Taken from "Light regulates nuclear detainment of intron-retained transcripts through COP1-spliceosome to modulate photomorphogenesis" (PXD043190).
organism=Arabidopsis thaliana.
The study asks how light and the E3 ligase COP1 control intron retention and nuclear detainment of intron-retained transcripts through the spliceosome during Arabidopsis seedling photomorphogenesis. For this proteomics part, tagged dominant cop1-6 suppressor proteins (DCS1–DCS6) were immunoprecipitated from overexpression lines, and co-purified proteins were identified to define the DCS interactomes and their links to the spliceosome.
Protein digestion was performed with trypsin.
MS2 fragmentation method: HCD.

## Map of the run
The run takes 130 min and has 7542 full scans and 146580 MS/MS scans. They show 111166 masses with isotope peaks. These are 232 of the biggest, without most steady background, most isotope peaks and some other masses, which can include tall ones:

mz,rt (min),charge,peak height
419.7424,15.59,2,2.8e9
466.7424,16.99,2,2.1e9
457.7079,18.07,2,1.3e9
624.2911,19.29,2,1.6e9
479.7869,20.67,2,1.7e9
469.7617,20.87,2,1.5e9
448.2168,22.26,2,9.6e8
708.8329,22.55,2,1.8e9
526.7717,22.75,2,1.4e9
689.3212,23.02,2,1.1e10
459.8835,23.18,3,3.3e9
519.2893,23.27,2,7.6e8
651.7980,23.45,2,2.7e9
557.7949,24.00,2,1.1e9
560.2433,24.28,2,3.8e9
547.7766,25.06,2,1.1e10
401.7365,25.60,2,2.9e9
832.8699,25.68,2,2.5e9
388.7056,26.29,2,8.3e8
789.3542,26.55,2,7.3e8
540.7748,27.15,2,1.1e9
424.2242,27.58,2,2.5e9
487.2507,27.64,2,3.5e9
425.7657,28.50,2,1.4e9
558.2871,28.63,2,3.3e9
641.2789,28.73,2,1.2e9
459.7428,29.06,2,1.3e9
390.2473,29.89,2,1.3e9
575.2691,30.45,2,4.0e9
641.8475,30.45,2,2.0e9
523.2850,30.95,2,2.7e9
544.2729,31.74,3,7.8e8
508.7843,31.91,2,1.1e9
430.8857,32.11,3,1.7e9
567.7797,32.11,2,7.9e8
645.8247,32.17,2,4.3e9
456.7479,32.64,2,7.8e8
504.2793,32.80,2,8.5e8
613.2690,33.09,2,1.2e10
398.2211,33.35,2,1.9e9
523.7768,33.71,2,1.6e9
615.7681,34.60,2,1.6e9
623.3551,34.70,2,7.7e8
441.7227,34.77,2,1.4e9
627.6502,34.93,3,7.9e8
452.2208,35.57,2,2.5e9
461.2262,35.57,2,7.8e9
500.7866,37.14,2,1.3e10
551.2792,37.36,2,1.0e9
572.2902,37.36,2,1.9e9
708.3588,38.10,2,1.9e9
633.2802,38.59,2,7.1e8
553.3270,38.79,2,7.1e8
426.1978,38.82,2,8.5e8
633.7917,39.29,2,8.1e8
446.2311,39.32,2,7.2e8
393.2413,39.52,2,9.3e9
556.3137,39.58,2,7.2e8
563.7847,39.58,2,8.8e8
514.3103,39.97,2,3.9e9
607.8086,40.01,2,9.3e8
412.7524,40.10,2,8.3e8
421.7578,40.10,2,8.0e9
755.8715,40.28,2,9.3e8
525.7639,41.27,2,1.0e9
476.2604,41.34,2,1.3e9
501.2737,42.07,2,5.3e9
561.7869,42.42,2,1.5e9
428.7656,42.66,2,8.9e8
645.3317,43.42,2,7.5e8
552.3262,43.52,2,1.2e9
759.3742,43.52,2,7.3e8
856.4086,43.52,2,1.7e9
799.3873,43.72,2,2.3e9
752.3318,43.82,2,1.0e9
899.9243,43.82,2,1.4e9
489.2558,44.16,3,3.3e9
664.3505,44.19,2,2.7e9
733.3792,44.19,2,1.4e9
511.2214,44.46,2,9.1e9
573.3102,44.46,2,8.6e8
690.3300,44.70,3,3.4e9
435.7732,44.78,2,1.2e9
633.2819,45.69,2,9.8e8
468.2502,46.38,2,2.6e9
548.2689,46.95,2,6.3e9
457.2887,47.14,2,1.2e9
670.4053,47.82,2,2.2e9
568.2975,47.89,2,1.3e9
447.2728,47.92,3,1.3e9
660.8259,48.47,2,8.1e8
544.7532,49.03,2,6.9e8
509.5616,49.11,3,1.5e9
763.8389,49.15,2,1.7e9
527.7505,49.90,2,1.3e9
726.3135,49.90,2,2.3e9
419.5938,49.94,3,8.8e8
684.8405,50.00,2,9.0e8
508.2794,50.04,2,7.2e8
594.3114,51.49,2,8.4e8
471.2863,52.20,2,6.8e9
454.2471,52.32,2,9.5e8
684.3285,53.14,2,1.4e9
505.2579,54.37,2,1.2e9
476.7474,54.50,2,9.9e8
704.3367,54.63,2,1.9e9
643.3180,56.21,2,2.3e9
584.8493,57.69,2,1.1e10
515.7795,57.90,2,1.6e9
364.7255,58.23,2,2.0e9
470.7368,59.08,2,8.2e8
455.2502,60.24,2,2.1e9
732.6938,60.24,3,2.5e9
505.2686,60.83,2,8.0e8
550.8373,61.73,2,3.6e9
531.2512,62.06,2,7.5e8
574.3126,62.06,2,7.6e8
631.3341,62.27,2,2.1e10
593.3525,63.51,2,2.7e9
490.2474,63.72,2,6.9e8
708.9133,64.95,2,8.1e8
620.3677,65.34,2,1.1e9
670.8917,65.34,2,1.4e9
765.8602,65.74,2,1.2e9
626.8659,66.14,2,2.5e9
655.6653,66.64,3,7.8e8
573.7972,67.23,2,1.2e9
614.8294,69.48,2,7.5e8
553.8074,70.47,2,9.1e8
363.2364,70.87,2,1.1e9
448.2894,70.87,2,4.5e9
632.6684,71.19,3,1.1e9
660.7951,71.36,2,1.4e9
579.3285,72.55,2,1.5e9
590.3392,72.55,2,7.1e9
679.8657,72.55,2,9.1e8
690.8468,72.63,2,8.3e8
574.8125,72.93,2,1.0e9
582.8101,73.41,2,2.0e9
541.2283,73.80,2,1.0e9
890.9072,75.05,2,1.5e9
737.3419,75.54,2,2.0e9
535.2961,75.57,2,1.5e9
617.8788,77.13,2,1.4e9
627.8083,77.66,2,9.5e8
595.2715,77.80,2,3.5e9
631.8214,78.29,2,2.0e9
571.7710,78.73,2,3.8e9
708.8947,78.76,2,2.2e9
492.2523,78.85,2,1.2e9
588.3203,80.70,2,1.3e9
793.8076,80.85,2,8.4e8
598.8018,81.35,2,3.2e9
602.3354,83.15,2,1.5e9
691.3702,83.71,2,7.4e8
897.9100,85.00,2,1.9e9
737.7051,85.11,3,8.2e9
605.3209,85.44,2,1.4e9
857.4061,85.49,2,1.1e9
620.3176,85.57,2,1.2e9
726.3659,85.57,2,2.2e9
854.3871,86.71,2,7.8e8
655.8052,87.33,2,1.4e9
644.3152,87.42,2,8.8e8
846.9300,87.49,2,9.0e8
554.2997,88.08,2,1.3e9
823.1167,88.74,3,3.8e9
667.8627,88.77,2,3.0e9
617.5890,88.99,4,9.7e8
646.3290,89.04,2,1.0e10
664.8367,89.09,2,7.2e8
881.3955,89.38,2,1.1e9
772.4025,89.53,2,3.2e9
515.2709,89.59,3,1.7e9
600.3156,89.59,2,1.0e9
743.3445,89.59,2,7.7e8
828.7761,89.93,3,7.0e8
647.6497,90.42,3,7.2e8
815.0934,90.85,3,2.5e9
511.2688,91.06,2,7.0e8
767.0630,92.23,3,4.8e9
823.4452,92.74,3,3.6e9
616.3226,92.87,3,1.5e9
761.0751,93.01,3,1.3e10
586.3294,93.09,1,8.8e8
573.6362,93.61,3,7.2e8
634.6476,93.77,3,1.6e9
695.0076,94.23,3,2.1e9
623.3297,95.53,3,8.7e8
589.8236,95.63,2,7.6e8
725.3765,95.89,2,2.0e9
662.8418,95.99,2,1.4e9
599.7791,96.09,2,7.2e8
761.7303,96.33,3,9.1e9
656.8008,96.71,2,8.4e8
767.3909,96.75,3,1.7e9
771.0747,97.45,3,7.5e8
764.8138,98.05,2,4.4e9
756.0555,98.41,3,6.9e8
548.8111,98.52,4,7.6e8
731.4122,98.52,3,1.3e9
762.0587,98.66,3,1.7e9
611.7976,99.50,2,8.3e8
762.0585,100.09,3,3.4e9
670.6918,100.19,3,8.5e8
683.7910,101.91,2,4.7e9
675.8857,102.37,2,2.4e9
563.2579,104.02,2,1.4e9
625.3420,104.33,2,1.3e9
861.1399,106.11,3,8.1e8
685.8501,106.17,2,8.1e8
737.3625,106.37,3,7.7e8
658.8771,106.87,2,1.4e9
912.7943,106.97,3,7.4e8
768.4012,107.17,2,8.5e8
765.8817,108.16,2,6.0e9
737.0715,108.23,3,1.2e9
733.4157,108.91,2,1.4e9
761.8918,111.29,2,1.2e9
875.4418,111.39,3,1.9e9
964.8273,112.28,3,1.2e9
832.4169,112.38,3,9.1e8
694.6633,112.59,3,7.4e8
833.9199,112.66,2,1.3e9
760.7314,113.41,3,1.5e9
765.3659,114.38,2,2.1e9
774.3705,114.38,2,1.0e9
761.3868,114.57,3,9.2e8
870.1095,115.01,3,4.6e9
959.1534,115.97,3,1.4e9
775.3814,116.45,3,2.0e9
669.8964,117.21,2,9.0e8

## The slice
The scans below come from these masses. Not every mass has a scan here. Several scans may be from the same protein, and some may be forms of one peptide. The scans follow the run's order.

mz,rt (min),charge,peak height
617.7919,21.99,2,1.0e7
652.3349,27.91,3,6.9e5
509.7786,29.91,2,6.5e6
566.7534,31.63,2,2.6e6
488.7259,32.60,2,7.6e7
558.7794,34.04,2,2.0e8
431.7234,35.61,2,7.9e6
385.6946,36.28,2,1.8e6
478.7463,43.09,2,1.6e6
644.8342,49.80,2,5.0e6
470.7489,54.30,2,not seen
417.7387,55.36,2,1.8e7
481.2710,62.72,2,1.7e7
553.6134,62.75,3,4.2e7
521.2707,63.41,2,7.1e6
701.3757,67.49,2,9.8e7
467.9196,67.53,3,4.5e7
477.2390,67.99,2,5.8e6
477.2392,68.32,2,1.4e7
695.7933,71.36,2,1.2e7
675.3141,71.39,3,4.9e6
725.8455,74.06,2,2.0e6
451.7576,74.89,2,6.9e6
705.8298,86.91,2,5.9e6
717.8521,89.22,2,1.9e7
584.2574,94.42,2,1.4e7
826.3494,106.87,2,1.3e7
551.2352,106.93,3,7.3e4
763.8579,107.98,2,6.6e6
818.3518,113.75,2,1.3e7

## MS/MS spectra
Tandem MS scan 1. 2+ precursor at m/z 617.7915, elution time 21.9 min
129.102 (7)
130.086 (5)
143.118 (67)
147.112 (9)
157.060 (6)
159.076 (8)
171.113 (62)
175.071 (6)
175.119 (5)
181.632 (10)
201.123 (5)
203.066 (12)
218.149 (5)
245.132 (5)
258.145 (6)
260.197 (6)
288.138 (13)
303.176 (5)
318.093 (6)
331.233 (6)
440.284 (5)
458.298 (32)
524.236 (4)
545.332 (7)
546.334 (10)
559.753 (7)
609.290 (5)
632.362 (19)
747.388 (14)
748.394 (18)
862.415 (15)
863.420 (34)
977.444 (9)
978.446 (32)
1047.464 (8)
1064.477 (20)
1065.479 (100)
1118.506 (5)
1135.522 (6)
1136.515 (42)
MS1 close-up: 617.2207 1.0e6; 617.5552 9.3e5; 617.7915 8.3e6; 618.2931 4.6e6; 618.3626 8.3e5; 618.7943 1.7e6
Candidate: VASDDDSSPTLK
Estimated probability: 99%
Protein: Protein transport protein SEC31 homolog B (SEC31B, Q8L611)
Annotation:
147.112 → y1
260.197 → y2
458.298 → y4
545.332 → y5
632.362 → y6
747.388 → y7
862.415 → y8
977.444 → y9
1064.477 → y10
1135.522 → y11
171.113 → b2
258.145 → b3
129.102 → y1-H2O
130.086 → y1-NH3
440.284 → y4-H2O
143.118 → a2
157.060 → int. SS-H2O
159.076 → int. AS
175.071 → int. SS
203.066 → int. SD
318.093 → int. SDD

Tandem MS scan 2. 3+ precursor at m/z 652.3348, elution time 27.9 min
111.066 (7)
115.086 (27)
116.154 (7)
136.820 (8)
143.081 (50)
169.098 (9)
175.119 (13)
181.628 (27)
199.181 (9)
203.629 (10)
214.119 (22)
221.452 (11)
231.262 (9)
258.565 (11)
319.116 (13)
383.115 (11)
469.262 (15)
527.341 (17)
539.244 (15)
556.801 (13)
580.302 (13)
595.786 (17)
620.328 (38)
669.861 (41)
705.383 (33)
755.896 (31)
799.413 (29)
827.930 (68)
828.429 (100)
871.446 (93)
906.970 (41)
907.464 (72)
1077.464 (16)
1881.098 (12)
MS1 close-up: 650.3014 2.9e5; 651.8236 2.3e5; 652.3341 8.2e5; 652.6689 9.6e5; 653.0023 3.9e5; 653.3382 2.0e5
Candidate: AAASGSTAVQSSPPTDRPVR
Estimated probability: 99%
Protein: Choline-phosphate cytidylyltransferase 1 (CCT1, Q9ZV56)
Annotation:
175.119 → y1
527.341 → y4
469.262 → y8^2
620.328 → y11^2
669.861 → y12^2
705.383 → y13^2
755.896 → y14^2
799.413 → y15^2
827.930 → y16^2
871.446 → y17^2
906.970 → y18^2
143.081 → b2
214.119 → b3
115.086 → a2
828.429 → y16^2 isotope
907.464 → y18^2 isotope

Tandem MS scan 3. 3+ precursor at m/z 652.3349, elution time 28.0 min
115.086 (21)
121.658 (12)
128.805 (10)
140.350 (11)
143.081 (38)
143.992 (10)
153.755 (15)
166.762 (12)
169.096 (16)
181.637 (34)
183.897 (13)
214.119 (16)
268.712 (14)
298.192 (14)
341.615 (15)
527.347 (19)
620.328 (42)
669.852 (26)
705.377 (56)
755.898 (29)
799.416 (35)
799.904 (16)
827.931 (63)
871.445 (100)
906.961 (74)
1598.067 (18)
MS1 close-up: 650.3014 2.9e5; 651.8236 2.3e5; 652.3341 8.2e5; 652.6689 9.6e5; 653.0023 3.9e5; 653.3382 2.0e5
The same precursor as scan 2 and at about the same time. Shared peaks include scan 2's y11^2, y12^2, y13^2, y14^2, y15^2, y16^2, y17^2 and y18^2.
Candidate: AAASGSTAVQSSPPTDRPVR
Estimated probability: 90%
Protein: Choline-phosphate cytidylyltransferase 1 (CCT1, Q9ZV56)
Annotation:
527.347 → y4
620.328 → y11^2
669.852 → y12^2
705.377 → y13^2
755.898 → y14^2
799.416 → y15^2
827.931 → y16^2
871.445 → y17^2
906.961 → y18^2
143.081 → b2
214.119 → b3
115.086 → a2

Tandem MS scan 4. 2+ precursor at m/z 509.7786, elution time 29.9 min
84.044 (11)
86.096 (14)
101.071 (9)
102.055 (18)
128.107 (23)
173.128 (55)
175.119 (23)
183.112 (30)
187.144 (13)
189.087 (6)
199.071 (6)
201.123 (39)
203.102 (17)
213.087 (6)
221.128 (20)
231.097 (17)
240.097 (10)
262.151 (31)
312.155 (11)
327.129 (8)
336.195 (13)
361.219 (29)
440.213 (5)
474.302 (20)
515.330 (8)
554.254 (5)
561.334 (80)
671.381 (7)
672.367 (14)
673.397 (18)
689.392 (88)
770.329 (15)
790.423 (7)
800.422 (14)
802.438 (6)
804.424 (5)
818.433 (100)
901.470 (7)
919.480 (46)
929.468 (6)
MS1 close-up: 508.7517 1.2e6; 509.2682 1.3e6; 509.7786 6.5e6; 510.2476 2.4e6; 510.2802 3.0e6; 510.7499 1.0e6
Candidate: VTEQSLVSR
Estimated probability: 99%
Protein: Protein transport protein SEC31 homolog B (SEC31B, Q8L611)
Annotation:
175.119 → y1
262.151 → y2
361.219 → y3
474.302 → y4
561.334 → y5
689.392 → y6
818.433 → y7
919.480 → y8
201.123 → b2
671.381 → y6-H2O
672.367 → y6-NH3
336.195 → y6-H2O^2
800.422 → y7-H2O
901.470 → y8-H2O
183.112 → b2-H2O
312.155 → b3-H2O
440.213 → b4-H2O
173.128 → a2
203.102 → int. TE-CO
213.087 → int. TE-H2O
231.097 → int. TE
84.044 → imm. E-H2O
86.096 → imm. L/I
101.071 → imm. Q
102.055 → imm. E

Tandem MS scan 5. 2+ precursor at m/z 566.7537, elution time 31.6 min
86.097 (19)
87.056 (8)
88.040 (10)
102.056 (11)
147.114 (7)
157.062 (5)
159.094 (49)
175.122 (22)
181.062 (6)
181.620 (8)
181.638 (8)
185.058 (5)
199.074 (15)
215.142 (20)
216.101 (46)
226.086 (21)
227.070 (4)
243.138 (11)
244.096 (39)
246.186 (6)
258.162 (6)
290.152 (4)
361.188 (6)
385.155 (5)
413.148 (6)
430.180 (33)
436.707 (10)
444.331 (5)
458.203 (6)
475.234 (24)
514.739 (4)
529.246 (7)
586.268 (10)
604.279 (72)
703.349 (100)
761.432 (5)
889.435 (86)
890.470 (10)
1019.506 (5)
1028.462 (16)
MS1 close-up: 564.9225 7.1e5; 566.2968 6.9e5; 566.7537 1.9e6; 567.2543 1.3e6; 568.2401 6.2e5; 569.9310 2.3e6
Candidate: NEWVENADR
Estimated probability: 99%
Protein: Choline-phosphate cytidylyltransferase 1 (CCT1, Q9ZV56)
Annotation:
175.122 → y1
290.152 → y2
361.188 → y3
475.234 → y4
604.279 → y5
703.349 → y6
889.435 → y7
244.096 → b2
430.180 → b3
529.246 → b4
458.203 → y4-NH3
586.268 → y5-H2O
436.707 → y7-NH3^2
226.086 → b2-H2O
227.070 → b2-NH3
413.148 → b3-NH3
87.056 → a1
216.101 → a2
88.040 → imm. D
102.056 → imm. E
159.094 → imm. W

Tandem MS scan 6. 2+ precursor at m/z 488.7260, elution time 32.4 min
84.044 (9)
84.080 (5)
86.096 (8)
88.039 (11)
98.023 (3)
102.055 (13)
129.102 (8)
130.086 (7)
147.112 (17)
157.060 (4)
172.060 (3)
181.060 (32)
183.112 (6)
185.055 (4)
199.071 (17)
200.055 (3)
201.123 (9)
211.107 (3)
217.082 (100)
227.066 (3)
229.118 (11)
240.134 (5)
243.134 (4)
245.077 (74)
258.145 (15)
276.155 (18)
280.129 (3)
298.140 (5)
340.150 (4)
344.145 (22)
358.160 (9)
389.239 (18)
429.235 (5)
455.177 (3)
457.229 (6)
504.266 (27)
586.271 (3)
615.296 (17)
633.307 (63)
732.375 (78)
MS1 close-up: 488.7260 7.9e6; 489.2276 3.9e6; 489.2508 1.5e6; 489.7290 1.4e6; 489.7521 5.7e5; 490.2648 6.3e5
Candidate: DEVEDLEK
Estimated probability: 99%
Protein: 5-methyltetrahydropteroyltriglutamate--homocysteine methyltransferase 1 (MS1, O50008) (or a close relative)
Annotation:
147.112 → y1
276.155 → y2
389.239 → y3
504.266 → y4
633.307 → y5
732.375 → y6
245.077 → b2
344.145 → b3
129.102 → y1-H2O
130.086 → y1-NH3
258.145 → y2-H2O
615.296 → y5-H2O
227.066 → b2-H2O
455.177 → b4-H2O
88.039 → a1
217.082 → a2
201.123 → int. EV-CO
211.107 → int. EV-H2O
229.118 → int. EV
243.134 → int. LE
340.150 → int. EVE-H2O
358.160 → int. EVE
457.229 → int. VEDL
84.044 → imm. E-H2O
84.080 → imm. K-NH3
86.096 → imm. L/I
102.055 → imm. E

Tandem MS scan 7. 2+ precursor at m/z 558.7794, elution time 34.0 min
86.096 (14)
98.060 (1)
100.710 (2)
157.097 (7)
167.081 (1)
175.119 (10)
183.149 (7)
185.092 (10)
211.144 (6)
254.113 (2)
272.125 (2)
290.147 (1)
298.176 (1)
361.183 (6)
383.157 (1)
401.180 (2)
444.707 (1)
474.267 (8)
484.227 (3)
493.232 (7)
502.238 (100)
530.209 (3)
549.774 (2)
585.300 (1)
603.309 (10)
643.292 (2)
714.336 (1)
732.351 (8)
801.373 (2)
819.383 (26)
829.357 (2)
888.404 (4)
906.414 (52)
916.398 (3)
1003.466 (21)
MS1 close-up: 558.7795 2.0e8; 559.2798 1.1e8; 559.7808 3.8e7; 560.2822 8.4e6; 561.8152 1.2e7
Candidate: IPSSEEIADR
Estimated probability: 99%
Protein: 5-methyltetrahydropteroyltriglutamate--homocysteine methyltransferase 1 (MS1, O50008)
Annotation:
175.119 → y1
290.147 → y2
361.183 → y3
474.267 → y4
603.309 → y5
732.351 → y6
819.383 → y7
906.414 → y8
1003.466 → y9
502.238 → y9^2
211.144 → b2
298.176 → b3
643.292 → b6
585.300 → y5-H2O
714.336 → y6-H2O
801.373 → y7-H2O
888.404 → y8-H2O
444.707 → y8-H2O^2
493.232 → y9-H2O^2
183.149 → a2
549.774 → parent-H2O^2
157.097 → int. PS-CO
167.081 → int. PS-H2O
185.092 → int. PS
254.113 → int. PSS-H2O
272.125 → int. PSS
530.209 → int. PSSEE
86.096 → imm. L/I

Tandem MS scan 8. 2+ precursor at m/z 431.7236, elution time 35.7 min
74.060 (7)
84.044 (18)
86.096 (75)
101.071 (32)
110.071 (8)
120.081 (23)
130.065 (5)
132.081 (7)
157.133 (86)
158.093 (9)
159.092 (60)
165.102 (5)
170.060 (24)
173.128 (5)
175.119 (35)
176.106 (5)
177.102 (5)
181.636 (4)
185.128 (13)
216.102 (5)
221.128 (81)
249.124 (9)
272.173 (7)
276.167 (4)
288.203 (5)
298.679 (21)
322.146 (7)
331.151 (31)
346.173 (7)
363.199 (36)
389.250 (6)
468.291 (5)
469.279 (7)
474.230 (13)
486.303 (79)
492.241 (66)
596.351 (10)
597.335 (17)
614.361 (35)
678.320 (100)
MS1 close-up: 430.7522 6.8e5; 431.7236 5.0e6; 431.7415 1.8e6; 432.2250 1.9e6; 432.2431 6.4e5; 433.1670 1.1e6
Candidate: ALWESTR
Estimated probability: 99%
Protein: Protein transport protein SEC31 homolog B (SEC31B, Q8L611)
Annotation:
175.119 → y1
276.167 → y2
363.199 → y3
492.241 → y4
678.320 → y5
185.128 → b2
158.093 → y1-NH3
346.173 → y3-NH3
474.230 → y4-H2O
331.151 → y5-NH3^2
157.133 → a2
74.060 → imm. T
84.044 → imm. E-H2O
86.096 → imm. L/I
159.092 → imm. W

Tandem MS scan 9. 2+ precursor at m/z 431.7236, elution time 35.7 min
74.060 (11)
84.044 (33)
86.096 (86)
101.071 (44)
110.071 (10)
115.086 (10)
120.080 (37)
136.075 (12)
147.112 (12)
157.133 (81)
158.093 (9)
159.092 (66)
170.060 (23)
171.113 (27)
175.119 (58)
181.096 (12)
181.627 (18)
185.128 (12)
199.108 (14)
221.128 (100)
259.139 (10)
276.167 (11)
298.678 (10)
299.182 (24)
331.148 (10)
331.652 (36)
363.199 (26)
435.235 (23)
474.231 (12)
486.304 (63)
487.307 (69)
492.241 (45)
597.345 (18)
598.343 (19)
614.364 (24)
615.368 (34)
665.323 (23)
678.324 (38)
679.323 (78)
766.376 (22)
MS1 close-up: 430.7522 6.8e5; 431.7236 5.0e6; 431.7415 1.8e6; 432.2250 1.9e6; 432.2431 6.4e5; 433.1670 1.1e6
The same precursor as scan 8 and at about the same time. Recurring here: scan 8's b2, y1, y2, y3, y4 and y5.
Candidate: ALWESTR
Estimated probability: 99%
Protein: Protein transport protein SEC31 homolog B (SEC31B, Q8L611)
Annotation:
175.119 → y1
276.167 → y2
363.199 → y3
492.241 → y4
678.324 → y5
185.128 → b2
158.093 → y1-NH3
259.139 → y2-NH3
474.231 → y4-H2O
331.148 → y5-NH3^2
157.133 → a2
74.060 → imm. T
84.044 → imm. E-H2O
86.096 → imm. L/I
159.092 → imm. W

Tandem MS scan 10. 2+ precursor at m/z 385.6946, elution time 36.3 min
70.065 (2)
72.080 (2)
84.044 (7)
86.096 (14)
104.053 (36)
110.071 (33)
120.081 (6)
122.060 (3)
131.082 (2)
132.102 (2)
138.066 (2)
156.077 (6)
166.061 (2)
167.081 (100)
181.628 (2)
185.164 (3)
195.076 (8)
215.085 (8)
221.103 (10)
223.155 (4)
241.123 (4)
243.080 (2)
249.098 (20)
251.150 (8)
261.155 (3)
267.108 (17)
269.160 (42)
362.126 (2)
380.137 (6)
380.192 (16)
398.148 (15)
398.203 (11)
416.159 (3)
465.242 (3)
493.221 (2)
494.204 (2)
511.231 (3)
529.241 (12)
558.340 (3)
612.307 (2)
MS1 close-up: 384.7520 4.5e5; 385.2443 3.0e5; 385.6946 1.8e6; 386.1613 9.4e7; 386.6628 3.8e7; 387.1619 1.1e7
Candidate: ASFGFGGK
Estimated probability: 55%
Protein: Protein transport protein SEC31 homolog B (SEC31B, Q8L611) (or a close relative), if the peptide is right
Annotation:
261.155 → y3
465.242 → y5
612.307 → y6
131.082 → a2
120.081 → imm. F

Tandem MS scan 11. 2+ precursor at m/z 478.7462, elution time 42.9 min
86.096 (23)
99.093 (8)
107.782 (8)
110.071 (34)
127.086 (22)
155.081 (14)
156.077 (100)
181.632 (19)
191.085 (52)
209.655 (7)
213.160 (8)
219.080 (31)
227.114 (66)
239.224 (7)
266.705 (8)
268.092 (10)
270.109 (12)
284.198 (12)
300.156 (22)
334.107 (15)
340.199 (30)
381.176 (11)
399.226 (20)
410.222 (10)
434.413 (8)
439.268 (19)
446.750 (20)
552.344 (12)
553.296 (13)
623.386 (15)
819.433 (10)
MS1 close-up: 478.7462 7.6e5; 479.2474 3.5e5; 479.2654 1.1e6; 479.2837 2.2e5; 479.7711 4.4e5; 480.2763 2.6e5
Candidate: M(ox)ADALVIAH
Estimated probability: 99%
Protein: Protein transport protein SEC31 homolog B (SEC31B, Q8L611) (or a close relative)
Annotation:
156.077 → y1
227.114 → y2
340.199 → y3
439.268 → y4
623.386 → y6
219.080 → b2
334.107 → b3
155.081 → b2-CH4SO
270.109 → b3-CH4SO
553.296 → b6-CH4SO
191.085 → a2
446.750 → parent-CH4SO^2
213.160 → int. LV
284.198 → int. ALV
300.156 → int. DAL
399.226 → int. DALV
86.096 → imm. L/I
110.071 → imm. H

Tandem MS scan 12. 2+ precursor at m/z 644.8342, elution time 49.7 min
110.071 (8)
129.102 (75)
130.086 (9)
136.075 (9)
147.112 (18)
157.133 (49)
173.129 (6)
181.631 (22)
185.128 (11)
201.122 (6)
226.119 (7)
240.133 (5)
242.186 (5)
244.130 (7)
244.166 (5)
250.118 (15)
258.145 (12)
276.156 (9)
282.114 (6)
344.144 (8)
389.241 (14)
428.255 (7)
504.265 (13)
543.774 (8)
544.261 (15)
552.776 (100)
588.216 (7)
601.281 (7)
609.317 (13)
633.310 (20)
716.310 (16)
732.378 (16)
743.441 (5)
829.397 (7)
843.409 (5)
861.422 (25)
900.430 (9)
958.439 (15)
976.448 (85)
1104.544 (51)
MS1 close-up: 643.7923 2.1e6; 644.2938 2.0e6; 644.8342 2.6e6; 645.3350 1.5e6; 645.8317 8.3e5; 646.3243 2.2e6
Compared with scan 6, this peptide measures about 312.22 Da heavier. Recurring here: that scan's y1, y2, y3, y4, y5 and y6.
Candidate: AIKDEVEDLEK
Estimated probability: 99%
Protein: 5-methyltetrahydropteroyltriglutamate--homocysteine methyltransferase 1 (MS1, O50008) (or a close relative)
Annotation:
147.112 → y1
276.156 → y2
389.241 → y3
504.265 → y4
633.310 → y5
732.378 → y6
861.422 → y7
976.448 → y8
1104.544 → y9
552.776 → y9^2
609.317 → y10^2
185.128 → b2
428.255 → b4
900.430 → b8
129.102 → y1-H2O
130.086 → y1-NH3
258.145 → y2-H2O
843.409 → y7-H2O
958.439 → y8-H2O
543.774 → y9-H2O^2
544.261 → y9-NH3^2
157.133 → a2
242.186 → int. IK
244.130 → int. KD
344.144 → int. DEV

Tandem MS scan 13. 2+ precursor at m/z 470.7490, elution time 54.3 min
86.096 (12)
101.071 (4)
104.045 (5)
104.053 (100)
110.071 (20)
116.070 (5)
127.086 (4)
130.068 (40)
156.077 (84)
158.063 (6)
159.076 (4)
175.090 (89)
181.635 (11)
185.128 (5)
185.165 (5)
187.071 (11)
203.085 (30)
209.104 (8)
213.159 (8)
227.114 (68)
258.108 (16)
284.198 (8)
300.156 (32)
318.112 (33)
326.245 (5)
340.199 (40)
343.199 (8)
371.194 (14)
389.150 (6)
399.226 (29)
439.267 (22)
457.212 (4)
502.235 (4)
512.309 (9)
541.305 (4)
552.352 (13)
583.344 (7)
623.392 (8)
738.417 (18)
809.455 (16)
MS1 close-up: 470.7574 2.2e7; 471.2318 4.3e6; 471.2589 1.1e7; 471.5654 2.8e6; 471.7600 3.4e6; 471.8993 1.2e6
Against scan 11, the neutral mass is about 15.99 Da lighter. Shared peaks include scan 11's y1, y2, y3, y4 and y6. Shifted by that mass: scan 11's b2 to 203.085, b3 to 318.112.
Candidate: MADALVIAH
Estimated probability: 99%
Protein: Protein transport protein SEC31 homolog B (SEC31B, Q8L611) (or a close relative)
Annotation:
156.077 → y1
227.114 → y2
340.199 → y3
439.267 → y4
552.352 → y5
623.392 → y6
738.417 → y7
809.455 → y8
203.085 → b2
318.112 → b3
389.150 → b4
502.235 → b5
209.104 → y2-H2O
175.090 → a2
159.076 → int. AD-CO
185.128 → int. AL
185.165 → int. LV-CO
187.071 → int. AD
213.159 → int. LV
258.108 → int. ADA
284.198 → int. ALV
300.156 → int. DAL
326.245 → int. LVI
371.194 → int. ADAL
399.226 → int. DALV
86.096 → imm. L/I
104.053 → imm. M
110.071 → imm. H

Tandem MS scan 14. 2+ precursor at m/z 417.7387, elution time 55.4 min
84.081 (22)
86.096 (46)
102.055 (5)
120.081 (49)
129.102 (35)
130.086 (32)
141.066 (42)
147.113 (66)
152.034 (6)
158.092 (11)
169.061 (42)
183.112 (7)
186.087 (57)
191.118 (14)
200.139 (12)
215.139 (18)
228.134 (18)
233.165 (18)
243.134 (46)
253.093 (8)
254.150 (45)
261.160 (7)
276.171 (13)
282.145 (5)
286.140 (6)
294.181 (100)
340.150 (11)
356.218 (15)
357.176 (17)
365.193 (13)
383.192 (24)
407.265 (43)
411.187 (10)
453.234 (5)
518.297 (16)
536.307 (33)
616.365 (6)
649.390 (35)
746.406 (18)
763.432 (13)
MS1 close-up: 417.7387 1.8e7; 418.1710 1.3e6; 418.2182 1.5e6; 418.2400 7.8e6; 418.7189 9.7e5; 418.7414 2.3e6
Candidate: ANLEIFK
Estimated probability: 99%
Protein: Protein transport protein SEC31 homolog B (SEC31B, Q8L611)
Annotation:
147.113 → y1
294.181 → y2
407.265 → y3
536.307 → y4
649.390 → y5
763.432 → y6
186.087 → b2
129.102 → y1-H2O
130.086 → y1-NH3
276.171 → y2-H2O
518.297 → y4-H2O
746.406 → y6-NH3
169.061 → b2-NH3
282.145 → b3-NH3
411.187 → b4-NH3
158.092 → a2
200.139 → int. NL-CO
215.139 → int. LE-CO
228.134 → int. NL
233.165 → int. IF-CO
243.134 → int. LE
261.160 → int. IF
356.218 → int. LEI
357.176 → int. NLE
84.081 → imm. K-NH3
86.096 → imm. L/I
102.055 → imm. E
120.081 → imm. F

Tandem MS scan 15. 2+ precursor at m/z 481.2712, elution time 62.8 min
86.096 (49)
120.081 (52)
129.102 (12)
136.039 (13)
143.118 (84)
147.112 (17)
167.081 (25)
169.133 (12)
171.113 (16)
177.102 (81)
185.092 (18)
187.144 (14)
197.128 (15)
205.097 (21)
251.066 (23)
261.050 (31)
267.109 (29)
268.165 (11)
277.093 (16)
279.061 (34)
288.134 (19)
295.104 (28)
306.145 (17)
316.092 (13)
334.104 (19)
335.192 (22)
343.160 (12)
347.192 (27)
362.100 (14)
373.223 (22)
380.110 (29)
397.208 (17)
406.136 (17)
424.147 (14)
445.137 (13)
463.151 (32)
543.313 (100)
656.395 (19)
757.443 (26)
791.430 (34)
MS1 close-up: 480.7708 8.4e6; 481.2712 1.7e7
Candidate: GFTLPVAEK
Estimated probability: 99%
Protein: Protein transport protein SEC31 homolog B (SEC31B, Q8L611)
Annotation:
147.112 → y1
347.192 → y3
543.313 → y5
656.395 → y6
757.443 → y7
205.097 → b2
306.145 → b3
129.102 → y1-H2O
288.134 → b3-H2O
177.102 → a2
143.118 → int. VA-CO
169.133 → int. PV-CO
171.113 → int. VA
197.128 → int. PV
268.165 → int. PVA
397.208 → int. PVAE
86.096 → imm. L/I
120.081 → imm. F

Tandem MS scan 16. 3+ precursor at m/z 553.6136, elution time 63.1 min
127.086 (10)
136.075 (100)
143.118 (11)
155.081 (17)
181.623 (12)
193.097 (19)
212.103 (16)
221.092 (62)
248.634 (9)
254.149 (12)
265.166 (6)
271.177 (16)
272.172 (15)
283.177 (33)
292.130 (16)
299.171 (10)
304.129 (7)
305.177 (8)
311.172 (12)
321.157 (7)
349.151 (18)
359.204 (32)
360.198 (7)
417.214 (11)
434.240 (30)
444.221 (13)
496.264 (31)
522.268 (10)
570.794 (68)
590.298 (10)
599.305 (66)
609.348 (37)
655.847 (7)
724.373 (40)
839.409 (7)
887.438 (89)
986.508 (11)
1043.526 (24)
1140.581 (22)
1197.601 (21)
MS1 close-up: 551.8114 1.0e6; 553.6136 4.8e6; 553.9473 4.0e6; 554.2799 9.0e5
Candidate: YGAGIGPGVYDIHSPR
Estimated probability: 99%
Protein: 5-methyltetrahydropteroyltriglutamate--homocysteine methyltransferase 1 (MS1, O50008) (or a close relative)
Annotation:
272.172 → y2
359.204 → y3
496.264 → y4
248.634 → y4^2
609.348 → y5
305.177 → y5^2
724.373 → y6
887.438 → y7
444.221 → y7^2
986.508 → y8
1043.526 → y9
522.268 → y9^2
1140.581 → y10
570.794 → y10^2
1197.601 → y11
599.305 → y11^2
655.847 → y12^2
221.092 → b2
292.130 → b3
349.151 → b4
590.298 → y11-H2O^2
193.097 → a2
321.157 → a4
127.086 → int. GP-CO
155.081 → int. GP
212.103 → int. GPG
254.149 → int. PGV
299.171 → int. GAGI
311.172 → int. GPGV
417.214 → int. PGVY
136.075 → imm. Y

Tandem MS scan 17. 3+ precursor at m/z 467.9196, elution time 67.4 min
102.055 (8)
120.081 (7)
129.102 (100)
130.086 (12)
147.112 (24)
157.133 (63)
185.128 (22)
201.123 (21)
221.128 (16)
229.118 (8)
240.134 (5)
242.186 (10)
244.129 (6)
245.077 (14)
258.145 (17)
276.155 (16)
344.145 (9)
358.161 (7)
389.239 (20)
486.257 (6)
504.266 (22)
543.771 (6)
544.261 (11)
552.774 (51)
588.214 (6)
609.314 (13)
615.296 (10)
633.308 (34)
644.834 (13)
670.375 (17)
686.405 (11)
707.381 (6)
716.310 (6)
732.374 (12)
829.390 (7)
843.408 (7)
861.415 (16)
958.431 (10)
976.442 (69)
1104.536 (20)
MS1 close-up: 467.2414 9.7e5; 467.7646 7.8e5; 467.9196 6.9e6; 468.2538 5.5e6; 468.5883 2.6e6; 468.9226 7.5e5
Compared with scan 12, this peptide measures about 113.08 Da heavier. Recurring here: scan 12's y4, y5, y6, y7, y8, y9, y9^2 and y10^2.
Candidate: LAIKDEVEDLEK
Estimated probability: 99%
Protein: 5-methyltetrahydropteroyltriglutamate--homocysteine methyltransferase 1 (MS1, O50008) (or a close relative)
Annotation:
147.112 → y1
276.155 → y2
389.239 → y3
504.266 → y4
633.308 → y5
732.374 → y6
861.415 → y7
976.442 → y8
1104.536 → y9
552.774 → y9^2
609.314 → y10^2
644.834 → y11^2
185.128 → b2
670.375 → b6
129.102 → y1-H2O
130.086 → y1-NH3
258.145 → y2-H2O
486.257 → y4-H2O
615.296 → y5-H2O
843.408 → y7-H2O
958.431 → y8-H2O
543.771 → y9-H2O^2
544.261 → y9-NH3^2
157.133 → a2
201.123 → int. EV-CO
229.118 → int. EV
242.186 → int. IK
244.129 → int. KD
245.077 → int. DE
344.145 → int. DEV
358.161 → int. EVE
102.055 → imm. E

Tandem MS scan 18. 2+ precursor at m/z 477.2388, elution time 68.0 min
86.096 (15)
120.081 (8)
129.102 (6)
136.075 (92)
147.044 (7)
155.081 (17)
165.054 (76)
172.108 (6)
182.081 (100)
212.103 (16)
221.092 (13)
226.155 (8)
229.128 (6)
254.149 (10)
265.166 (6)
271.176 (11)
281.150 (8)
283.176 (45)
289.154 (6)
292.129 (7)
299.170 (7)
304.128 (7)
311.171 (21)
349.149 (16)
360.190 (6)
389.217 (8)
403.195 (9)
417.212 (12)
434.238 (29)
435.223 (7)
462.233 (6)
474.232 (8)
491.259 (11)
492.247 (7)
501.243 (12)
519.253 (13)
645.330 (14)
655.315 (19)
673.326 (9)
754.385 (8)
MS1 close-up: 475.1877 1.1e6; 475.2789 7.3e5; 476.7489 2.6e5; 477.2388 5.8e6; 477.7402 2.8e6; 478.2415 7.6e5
Compared with scan 16, the neutral mass is about 705.36 Da lighter. The peaks in common include scan 16's b2, b3 and b4. Shifted by that mass: that scan's y7 to 182.081 (y1 here), y8 to 281.150 (y2 here), y10 to 435.223 (y4 here), y11 to 492.247 (y5 here).
Candidate: YGAGIGPGVY
Estimated probability: 99%
Protein: 5-methyltetrahydropteroyltriglutamate--homocysteine methyltransferase 1 (MS1, O50008) (or a close relative)
Annotation:
182.081 → y1
281.150 → y2
435.223 → y4
492.247 → y5
221.092 → b2
292.129 → b3
349.149 → b4
462.233 → b5
519.253 → b6
673.326 → b8
417.212 → y4-H2O
501.243 → b6-H2O
655.315 → b8-H2O
754.385 → b9-H2O
434.238 → a5
491.259 → a6
645.330 → a8
155.081 → int. GP
212.103 → int. GPG
254.149 → int. PGV
299.170 → int. GAGI
311.171 → int. GPGV
86.096 → imm. L/I
136.075 → imm. Y

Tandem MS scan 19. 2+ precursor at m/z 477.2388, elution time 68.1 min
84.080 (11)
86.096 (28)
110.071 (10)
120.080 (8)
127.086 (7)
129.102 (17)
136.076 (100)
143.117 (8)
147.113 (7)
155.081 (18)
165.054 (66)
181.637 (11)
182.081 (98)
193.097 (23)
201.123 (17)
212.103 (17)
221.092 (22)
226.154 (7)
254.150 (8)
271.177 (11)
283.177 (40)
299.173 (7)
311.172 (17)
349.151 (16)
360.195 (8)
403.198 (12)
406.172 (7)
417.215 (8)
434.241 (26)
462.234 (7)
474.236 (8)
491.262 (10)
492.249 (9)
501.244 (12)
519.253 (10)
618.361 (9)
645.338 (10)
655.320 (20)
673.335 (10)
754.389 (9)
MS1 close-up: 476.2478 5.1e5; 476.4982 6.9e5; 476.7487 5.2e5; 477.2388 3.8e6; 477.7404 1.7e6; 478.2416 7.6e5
Same precursor as scan 18 and at about the same time. The peaks in common include that scan's b2, b4, b5, b6, b8, y1 and y5.
Candidate: YGAGIGPGVY
Estimated probability: 99%
Protein: 5-methyltetrahydropteroyltriglutamate--homocysteine methyltransferase 1 (MS1, O50008) (or a close relative)
Annotation:
182.081 → y1
492.249 → y5
221.092 → b2
349.151 → b4
462.234 → b5
519.253 → b6
673.335 → b8
417.215 → y4-H2O
501.244 → b6-H2O
655.320 → b8-H2O
754.389 → b9-H2O
193.097 → a2
434.241 → a5
491.262 → a6
645.338 → a8
127.086 → int. GP-CO
155.081 → int. GP
212.103 → int. GPG
254.150 → int. PGV
299.173 → int. GAGI
311.172 → int. GPGV
86.096 → imm. L/I
136.076 → imm. Y

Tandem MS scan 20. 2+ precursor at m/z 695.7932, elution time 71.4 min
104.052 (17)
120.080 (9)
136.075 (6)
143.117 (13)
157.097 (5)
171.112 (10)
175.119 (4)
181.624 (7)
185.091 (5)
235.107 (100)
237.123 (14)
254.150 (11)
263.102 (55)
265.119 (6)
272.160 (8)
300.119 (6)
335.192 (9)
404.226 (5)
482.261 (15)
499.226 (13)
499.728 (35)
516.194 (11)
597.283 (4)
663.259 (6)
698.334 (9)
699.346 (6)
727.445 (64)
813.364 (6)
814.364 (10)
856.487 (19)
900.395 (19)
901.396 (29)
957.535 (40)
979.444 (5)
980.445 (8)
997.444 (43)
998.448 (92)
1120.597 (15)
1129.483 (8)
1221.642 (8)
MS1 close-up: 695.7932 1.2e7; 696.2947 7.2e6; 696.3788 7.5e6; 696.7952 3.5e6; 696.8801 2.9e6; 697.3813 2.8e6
Candidate: DFMPSDTDFSTK
Estimated probability: 99%
Protein: Protein transport protein SEC31 homolog B (SEC31B, Q8L611)
Annotation:
335.192 → y3
482.261 → y4
597.283 → y5
698.334 → y6
813.364 → y7
900.395 → y8
997.444 → y9
499.226 → y9^2
263.102 → b2
979.444 → y9-H2O
235.107 → a2
157.097 → int. PS-CO
185.091 → int. PS
300.119 → int. PSD
516.194 → int. PSDTD
663.259 → int. PSDTDF
104.052 → imm. M
120.080 → imm. F

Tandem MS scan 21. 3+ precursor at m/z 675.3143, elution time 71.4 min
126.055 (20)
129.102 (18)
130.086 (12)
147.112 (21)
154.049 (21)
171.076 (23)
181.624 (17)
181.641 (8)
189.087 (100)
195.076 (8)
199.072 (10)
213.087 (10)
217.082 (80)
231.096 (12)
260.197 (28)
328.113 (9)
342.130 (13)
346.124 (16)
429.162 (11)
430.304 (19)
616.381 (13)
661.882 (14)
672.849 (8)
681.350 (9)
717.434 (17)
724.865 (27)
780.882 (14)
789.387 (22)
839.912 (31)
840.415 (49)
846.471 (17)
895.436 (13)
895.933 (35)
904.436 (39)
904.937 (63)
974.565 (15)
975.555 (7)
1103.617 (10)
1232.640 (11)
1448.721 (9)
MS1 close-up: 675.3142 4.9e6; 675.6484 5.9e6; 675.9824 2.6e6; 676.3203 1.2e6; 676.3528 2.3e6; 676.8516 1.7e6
Candidate: SEETESEEEKETWGLLK
Estimated probability: 99%
Protein: Protein transport protein SEC31 homolog B (SEC31B, Q8L611)
Annotation:
147.112 → y1
260.197 → y2
430.304 → y4
616.381 → y5
717.434 → y6
846.471 → y7
974.565 → y8
1103.617 → y9
1232.640 → y10
681.350 → y11^2
1448.721 → y12
724.865 → y12^2
789.387 → y13^2
839.912 → y14^2
904.436 → y15^2
217.082 → b2
346.124 → b3
129.102 → y1-H2O
130.086 → y1-NH3
199.072 → b2-H2O
328.113 → b3-H2O
429.162 → b4-H2O
189.087 → a2
213.087 → int. ET-H2O
231.096 → int. ET
840.415 → y14^2 isotope
904.937 → y15^2 isotope

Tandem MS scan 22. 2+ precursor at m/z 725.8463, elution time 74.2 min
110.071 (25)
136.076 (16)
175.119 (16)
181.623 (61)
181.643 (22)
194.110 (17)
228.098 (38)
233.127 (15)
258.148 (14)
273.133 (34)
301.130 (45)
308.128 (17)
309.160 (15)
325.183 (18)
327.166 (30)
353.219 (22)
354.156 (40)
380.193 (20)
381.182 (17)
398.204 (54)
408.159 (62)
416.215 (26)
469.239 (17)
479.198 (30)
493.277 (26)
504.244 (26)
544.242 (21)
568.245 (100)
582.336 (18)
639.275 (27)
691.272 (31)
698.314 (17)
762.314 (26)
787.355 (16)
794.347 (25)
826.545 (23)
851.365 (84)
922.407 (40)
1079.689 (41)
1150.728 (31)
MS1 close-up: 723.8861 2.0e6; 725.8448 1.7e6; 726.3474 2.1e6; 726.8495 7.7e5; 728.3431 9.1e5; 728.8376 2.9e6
Candidate: SASVALAPDAPYM(ox)AA
Estimated probability: 90%
Protein: Protein transport protein SEC31 homolog B (SEC31B, Q8L611)
Annotation:
308.128 → y3
568.245 → y5
639.275 → y6
851.365 → y8
922.407 → y9
416.215 → b5
504.244 → y5-CH4SO
228.098 → b3-H2O
327.166 → b4-H2O
398.204 → b5-H2O
258.148 → int. ASV
353.219 → int. ALAP
408.159 → int. PYM(ox)
479.198 → int. APYM(ox)
544.242 → int. PDAPY
136.076 → imm. Y

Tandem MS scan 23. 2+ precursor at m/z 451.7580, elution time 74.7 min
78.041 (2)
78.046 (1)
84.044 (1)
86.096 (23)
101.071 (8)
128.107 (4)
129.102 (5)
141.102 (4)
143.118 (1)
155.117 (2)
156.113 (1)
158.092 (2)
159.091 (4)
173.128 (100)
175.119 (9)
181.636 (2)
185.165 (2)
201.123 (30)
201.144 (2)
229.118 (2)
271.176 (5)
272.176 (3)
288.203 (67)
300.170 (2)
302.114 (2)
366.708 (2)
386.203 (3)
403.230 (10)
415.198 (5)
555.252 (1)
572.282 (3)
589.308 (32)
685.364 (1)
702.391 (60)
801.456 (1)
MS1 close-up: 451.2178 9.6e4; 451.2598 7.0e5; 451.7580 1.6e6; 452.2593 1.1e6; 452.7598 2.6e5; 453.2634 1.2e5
Candidate: TVIWDLR
Estimated probability: 98%
Protein: Protein transport protein SEC31 homolog B (SEC31B, Q8L611)
Annotation:
175.119 → y1
288.203 → y2
403.230 → y3
589.308 → y4
702.391 → y5
801.456 → y6
201.123 → b2
158.092 → y1-NH3
271.176 → y2-NH3
386.203 → y3-NH3
572.282 → y4-NH3
685.364 → y5-NH3
173.128 → a2
229.118 → int. DL
272.176 → int. IW-CO
300.170 → int. IW
302.114 → int. WD
415.198 → int. IWD
86.096 → imm. L/I
159.091 → imm. W

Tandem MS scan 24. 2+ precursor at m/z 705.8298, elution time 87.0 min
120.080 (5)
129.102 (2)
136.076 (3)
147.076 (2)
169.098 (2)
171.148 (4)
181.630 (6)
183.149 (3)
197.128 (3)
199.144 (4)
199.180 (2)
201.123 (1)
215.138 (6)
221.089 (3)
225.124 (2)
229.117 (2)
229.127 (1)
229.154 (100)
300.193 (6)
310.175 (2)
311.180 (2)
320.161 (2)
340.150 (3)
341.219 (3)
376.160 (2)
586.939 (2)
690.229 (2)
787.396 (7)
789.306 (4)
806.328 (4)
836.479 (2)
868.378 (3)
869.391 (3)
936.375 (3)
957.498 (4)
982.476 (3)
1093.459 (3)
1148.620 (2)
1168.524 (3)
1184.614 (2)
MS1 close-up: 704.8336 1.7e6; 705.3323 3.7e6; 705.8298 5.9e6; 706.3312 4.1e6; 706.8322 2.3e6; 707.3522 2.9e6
Candidate: YGVEENNFGTAPL
Estimated probability: 80%
Protein: Protein transport protein SEC31 homolog B (SEC31B, Q8L611), if the peptide is right
Annotation:
229.154 → y2
300.193 → y3
221.089 → b2
320.161 → b3
806.328 → b7
789.306 → b7-NH3
936.375 → b8-NH3
1093.459 → b10-H2O
169.098 → int. AP
201.123 → int. VE-CO
229.117 → int. VE
376.160 → int. NNF
120.080 → imm. F
136.076 → imm. Y

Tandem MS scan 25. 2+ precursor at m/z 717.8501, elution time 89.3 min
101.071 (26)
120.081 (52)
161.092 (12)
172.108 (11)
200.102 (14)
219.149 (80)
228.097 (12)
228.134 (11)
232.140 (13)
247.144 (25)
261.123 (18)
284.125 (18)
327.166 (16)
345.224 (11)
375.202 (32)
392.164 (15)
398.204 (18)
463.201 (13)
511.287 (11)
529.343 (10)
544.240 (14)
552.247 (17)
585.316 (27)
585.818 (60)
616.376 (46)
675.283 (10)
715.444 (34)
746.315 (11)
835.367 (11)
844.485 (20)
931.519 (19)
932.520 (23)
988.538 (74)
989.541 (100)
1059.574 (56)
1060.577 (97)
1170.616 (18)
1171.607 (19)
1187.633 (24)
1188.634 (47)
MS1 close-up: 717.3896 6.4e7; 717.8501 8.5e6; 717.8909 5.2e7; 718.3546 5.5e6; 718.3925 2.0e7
Candidate: SASVALAPDAPYMAA
Estimated probability: 60%
Protein: Protein transport protein SEC31 homolog B (SEC31B, Q8L611), if the peptide is right
Annotation:
161.092 → y2
552.247 → y5
835.367 → y8
228.097 → b3-H2O
327.166 → b4-H2O
398.204 → b5-H2O
511.287 → b6-H2O

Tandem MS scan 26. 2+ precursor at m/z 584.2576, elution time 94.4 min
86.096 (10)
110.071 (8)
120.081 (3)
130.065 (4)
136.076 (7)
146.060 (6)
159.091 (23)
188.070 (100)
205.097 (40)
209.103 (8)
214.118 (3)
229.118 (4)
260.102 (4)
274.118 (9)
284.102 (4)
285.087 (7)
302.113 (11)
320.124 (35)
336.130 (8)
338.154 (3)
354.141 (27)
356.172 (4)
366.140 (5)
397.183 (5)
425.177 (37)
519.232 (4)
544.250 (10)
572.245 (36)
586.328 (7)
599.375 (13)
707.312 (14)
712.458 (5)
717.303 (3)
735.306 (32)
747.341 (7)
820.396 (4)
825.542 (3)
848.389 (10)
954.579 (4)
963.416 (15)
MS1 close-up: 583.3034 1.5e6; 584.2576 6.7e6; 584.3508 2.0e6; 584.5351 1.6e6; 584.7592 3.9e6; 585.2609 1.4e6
Candidate: SEHAFYLDW
Estimated probability: 99%
Protein: 5-methyltetrahydropteroyltriglutamate--homocysteine methyltransferase 1 (MS1, O50008)
Annotation:
205.097 → y1
320.124 → y2
354.141 → b3
425.177 → b4
572.245 → b5
735.306 → b6
848.389 → b7
963.416 → b8
302.113 → y2-H2O
336.130 → b3-H2O
717.303 → b6-H2O
397.183 → a4
544.250 → a5
707.312 → a6
820.396 → a7
209.103 → int. HA
229.118 → int. LD
356.172 → int. HAF
519.232 → int. HAFY
86.096 → imm. L/I
110.071 → imm. H
120.081 → imm. F
136.076 → imm. Y
159.091 → imm. W

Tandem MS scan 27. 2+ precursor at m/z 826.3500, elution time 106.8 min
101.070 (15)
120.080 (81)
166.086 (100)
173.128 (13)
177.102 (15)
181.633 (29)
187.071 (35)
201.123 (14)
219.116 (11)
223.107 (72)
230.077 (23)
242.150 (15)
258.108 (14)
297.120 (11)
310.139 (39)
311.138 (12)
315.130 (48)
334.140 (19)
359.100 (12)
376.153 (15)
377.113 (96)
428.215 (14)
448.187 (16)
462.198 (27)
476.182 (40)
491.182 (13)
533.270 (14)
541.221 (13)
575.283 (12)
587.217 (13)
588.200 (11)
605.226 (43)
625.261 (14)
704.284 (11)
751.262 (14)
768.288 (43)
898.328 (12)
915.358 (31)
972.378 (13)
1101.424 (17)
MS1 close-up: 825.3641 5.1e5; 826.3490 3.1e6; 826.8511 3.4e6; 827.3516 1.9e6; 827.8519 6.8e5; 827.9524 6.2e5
Candidate: NDM(ox)VEYFGEQLSGF
Estimated probability: 99%
Protein: 5-methyltetrahydropteroyltriglutamate--homocysteine methyltransferase 1 (MS1, O50008) (or a close relative)
Annotation:
166.086 → y1
223.107 → y2
310.139 → y3
230.077 → b2
377.113 → b3
476.182 → b4
605.226 → b5
768.288 → b6
915.358 → b7
972.378 → b8
1101.424 → b9
533.270 → y5-H2O
359.100 → b3-H2O
587.217 → b5-H2O
588.200 → b5-NH3
751.262 → b6-NH3
898.328 → b7-NH3
448.187 → a4
173.128 → int. LS-CO
187.071 → int. GE
201.123 → int. LS
242.150 → int. QL
258.108 → int. EQ
297.120 → int. GEQ-H2O
311.138 → int. YF
315.130 → int. GEQ
334.140 → int. FGE
376.153 → int. M(ox)VE
428.215 → int. GEQL
462.198 → int. FGEQ
491.182 → int. DM(ox)VE
101.070 → imm. Q
120.080 → imm. F

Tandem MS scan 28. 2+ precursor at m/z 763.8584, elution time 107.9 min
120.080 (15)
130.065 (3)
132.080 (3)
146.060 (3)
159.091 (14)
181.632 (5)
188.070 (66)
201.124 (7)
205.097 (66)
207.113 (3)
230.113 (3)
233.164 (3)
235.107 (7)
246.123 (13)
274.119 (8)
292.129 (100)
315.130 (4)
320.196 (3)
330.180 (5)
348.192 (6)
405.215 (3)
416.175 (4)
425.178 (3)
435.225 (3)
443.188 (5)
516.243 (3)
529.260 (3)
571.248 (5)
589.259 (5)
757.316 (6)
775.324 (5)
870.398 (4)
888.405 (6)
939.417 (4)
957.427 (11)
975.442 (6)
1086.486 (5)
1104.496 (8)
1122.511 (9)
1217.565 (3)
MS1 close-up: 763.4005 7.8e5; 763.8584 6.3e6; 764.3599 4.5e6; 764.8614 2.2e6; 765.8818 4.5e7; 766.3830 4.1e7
Candidate: GSGSATQGEISFISW
Estimated probability: 99%
Protein: Protein transport protein SEC31 homolog B (SEC31B, Q8L611)
Annotation:
205.097 → y1
292.129 → y2
405.215 → y3
589.259 → b7
775.324 → b9
888.405 → b10
975.442 → b11
1122.511 → b12
274.119 → y2-H2O
443.188 → b6-H2O
571.248 → b7-H2O
757.316 → b9-H2O
870.398 → b10-H2O
957.427 → b11-H2O
1104.496 → b12-H2O
201.124 → int. IS
207.113 → int. SF-CO
230.113 → int. TQ
235.107 → int. SF
315.130 → int. QGE
330.180 → int. ISF-H2O
348.192 → int. ISF
435.225 → int. SFIS
120.080 → imm. F
159.091 → imm. W

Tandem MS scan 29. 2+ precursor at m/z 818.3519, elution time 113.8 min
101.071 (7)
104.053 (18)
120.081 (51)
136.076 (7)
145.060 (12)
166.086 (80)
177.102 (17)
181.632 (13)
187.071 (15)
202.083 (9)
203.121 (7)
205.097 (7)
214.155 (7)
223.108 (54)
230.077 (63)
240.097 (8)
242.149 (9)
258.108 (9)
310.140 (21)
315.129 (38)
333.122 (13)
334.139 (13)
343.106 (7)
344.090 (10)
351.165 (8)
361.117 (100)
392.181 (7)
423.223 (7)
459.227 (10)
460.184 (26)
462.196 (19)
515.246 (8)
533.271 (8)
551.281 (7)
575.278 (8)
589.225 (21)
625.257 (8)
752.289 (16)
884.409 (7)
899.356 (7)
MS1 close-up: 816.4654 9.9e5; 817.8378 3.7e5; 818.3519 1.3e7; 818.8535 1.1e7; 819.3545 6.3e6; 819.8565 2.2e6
Against scan 27, this peptide measures about 16.00 Da lighter. The peaks in common include scan 27's b2, y1, y2 and y3. Shifted by that mass: scan 27's b3 to 361.117, b4 to 460.184, b5 to 589.225, b6 to 752.289, b7 to 899.356.
Candidate: NDMVEYFGEQLSGF
Estimated probability: 99%
Protein: 5-methyltetrahydropteroyltriglutamate--homocysteine methyltransferase 1 (MS1, O50008) (or a close relative)
Annotation:
166.086 → y1
223.108 → y2
310.140 → y3
423.223 → y4
551.281 → y5
884.409 → y8
230.077 → b2
361.117 → b3
460.184 → b4
589.225 → b5
752.289 → b6
899.356 → b7
205.097 → y2-H2O
533.271 → y5-H2O
343.106 → b3-H2O
344.090 → b3-NH3
202.083 → a2
333.122 → a3
145.060 → int. SG
187.071 → int. GE
214.155 → int. QL-CO
240.097 → int. EQ-H2O
242.149 → int. QL
258.108 → int. EQ
315.129 → int. GEQ
334.139 → int. FGE
392.181 → int. VEY
462.196 → int. FGEQ
101.071 → imm. Q
104.053 → imm. M
120.081 → imm. F
136.076 → imm. Y

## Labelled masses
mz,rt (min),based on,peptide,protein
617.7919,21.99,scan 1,VASDDDSSPTLK,SEC31B
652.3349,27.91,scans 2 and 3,AAASGSTAVQSSPPTDRPVR,CCT1
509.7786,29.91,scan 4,VTEQSLVSR,SEC31B
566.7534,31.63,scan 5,NEWVENADR,CCT1
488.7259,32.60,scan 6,DEVEDLEK,MS1 (or a close relative)
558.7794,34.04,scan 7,IPSSEEIADR,MS1
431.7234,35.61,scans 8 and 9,ALWESTR,SEC31B
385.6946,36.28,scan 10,ASFGFGGK (uncertain),"SEC31B (or a close relative), if the peptide is right"
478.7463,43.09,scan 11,M(ox)ADALVIAH,SEC31B (or a close relative)
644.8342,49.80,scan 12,AIKDEVEDLEK,MS1 (or a close relative)
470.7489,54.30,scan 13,MADALVIAH,SEC31B (or a close relative)
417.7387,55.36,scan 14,ANLEIFK,SEC31B
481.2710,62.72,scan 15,GFTLPVAEK,SEC31B
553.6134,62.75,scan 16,YGAGIGPGVYDIHSPR,MS1 (or a close relative)
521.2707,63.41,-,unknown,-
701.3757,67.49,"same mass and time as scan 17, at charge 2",LAIKDEVEDLEK,MS1 (or a close relative)
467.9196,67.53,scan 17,LAIKDEVEDLEK,MS1 (or a close relative)
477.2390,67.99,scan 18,YGAGIGPGVY,MS1 (or a close relative)
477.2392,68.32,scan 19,YGAGIGPGVY,MS1 (or a close relative)
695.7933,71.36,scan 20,DFMPSDTDFSTK,SEC31B
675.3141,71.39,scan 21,SEETESEEEKETWGLLK,SEC31B
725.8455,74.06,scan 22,SASVALAPDAPYM(ox)AA,SEC31B
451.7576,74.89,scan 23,TVIWDLR,SEC31B
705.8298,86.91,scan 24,YGVEENNFGTAPL (uncertain),"SEC31B, if the peptide is right"
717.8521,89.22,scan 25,SASVALAPDAPYMAA (uncertain),"SEC31B, if the peptide is right"
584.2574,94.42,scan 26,SEHAFYLDW,MS1
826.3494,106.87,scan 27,NDM(ox)VEYFGEQLSGF,MS1 (or a close relative)
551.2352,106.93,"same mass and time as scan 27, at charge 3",NDM(ox)VEYFGEQLSGF,MS1 (or a close relative)
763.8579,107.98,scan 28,GSGSATQGEISFISW,SEC31B
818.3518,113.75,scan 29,NDMVEYFGEQLSGF,MS1 (or a close relative)

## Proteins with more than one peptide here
- Scans 1, 4, 8, 9, 11, 13, 14, 15, 20, 21, 22, 23 and 28: 11 peptides of Protein transport protein SEC31 homolog B (SEC31B, Q8L611). These scans cover residues 10-24, 39-45, 166-180, 197-203, 234-245, 399-407, 431-447, 465-473, 534-545, 590-598 and 603-609 of its 1104 residues. 1 of the peptides could also come from a close relative. Scans 10, 24 and 25 may belong here too.
- Scans 2, 3 and 5: 2 peptides of Choline-phosphate cytidylyltransferase 1 (CCT1, Q9ZV56). These scans cover residues 17-36 and 233-241 of its 332 residues.
- Scans 6, 7, 12, 16, 17, 18, 19, 26, 27 and 29: 8 peptides of 5-methyltetrahydropteroyltriglutamate--homocysteine methyltransferase 1 (MS1, O50008). These scans cover residues 494-507, 585-596, 618-626 and 689-714 of its 765 residues. 6 of the peptides could also come from a close relative.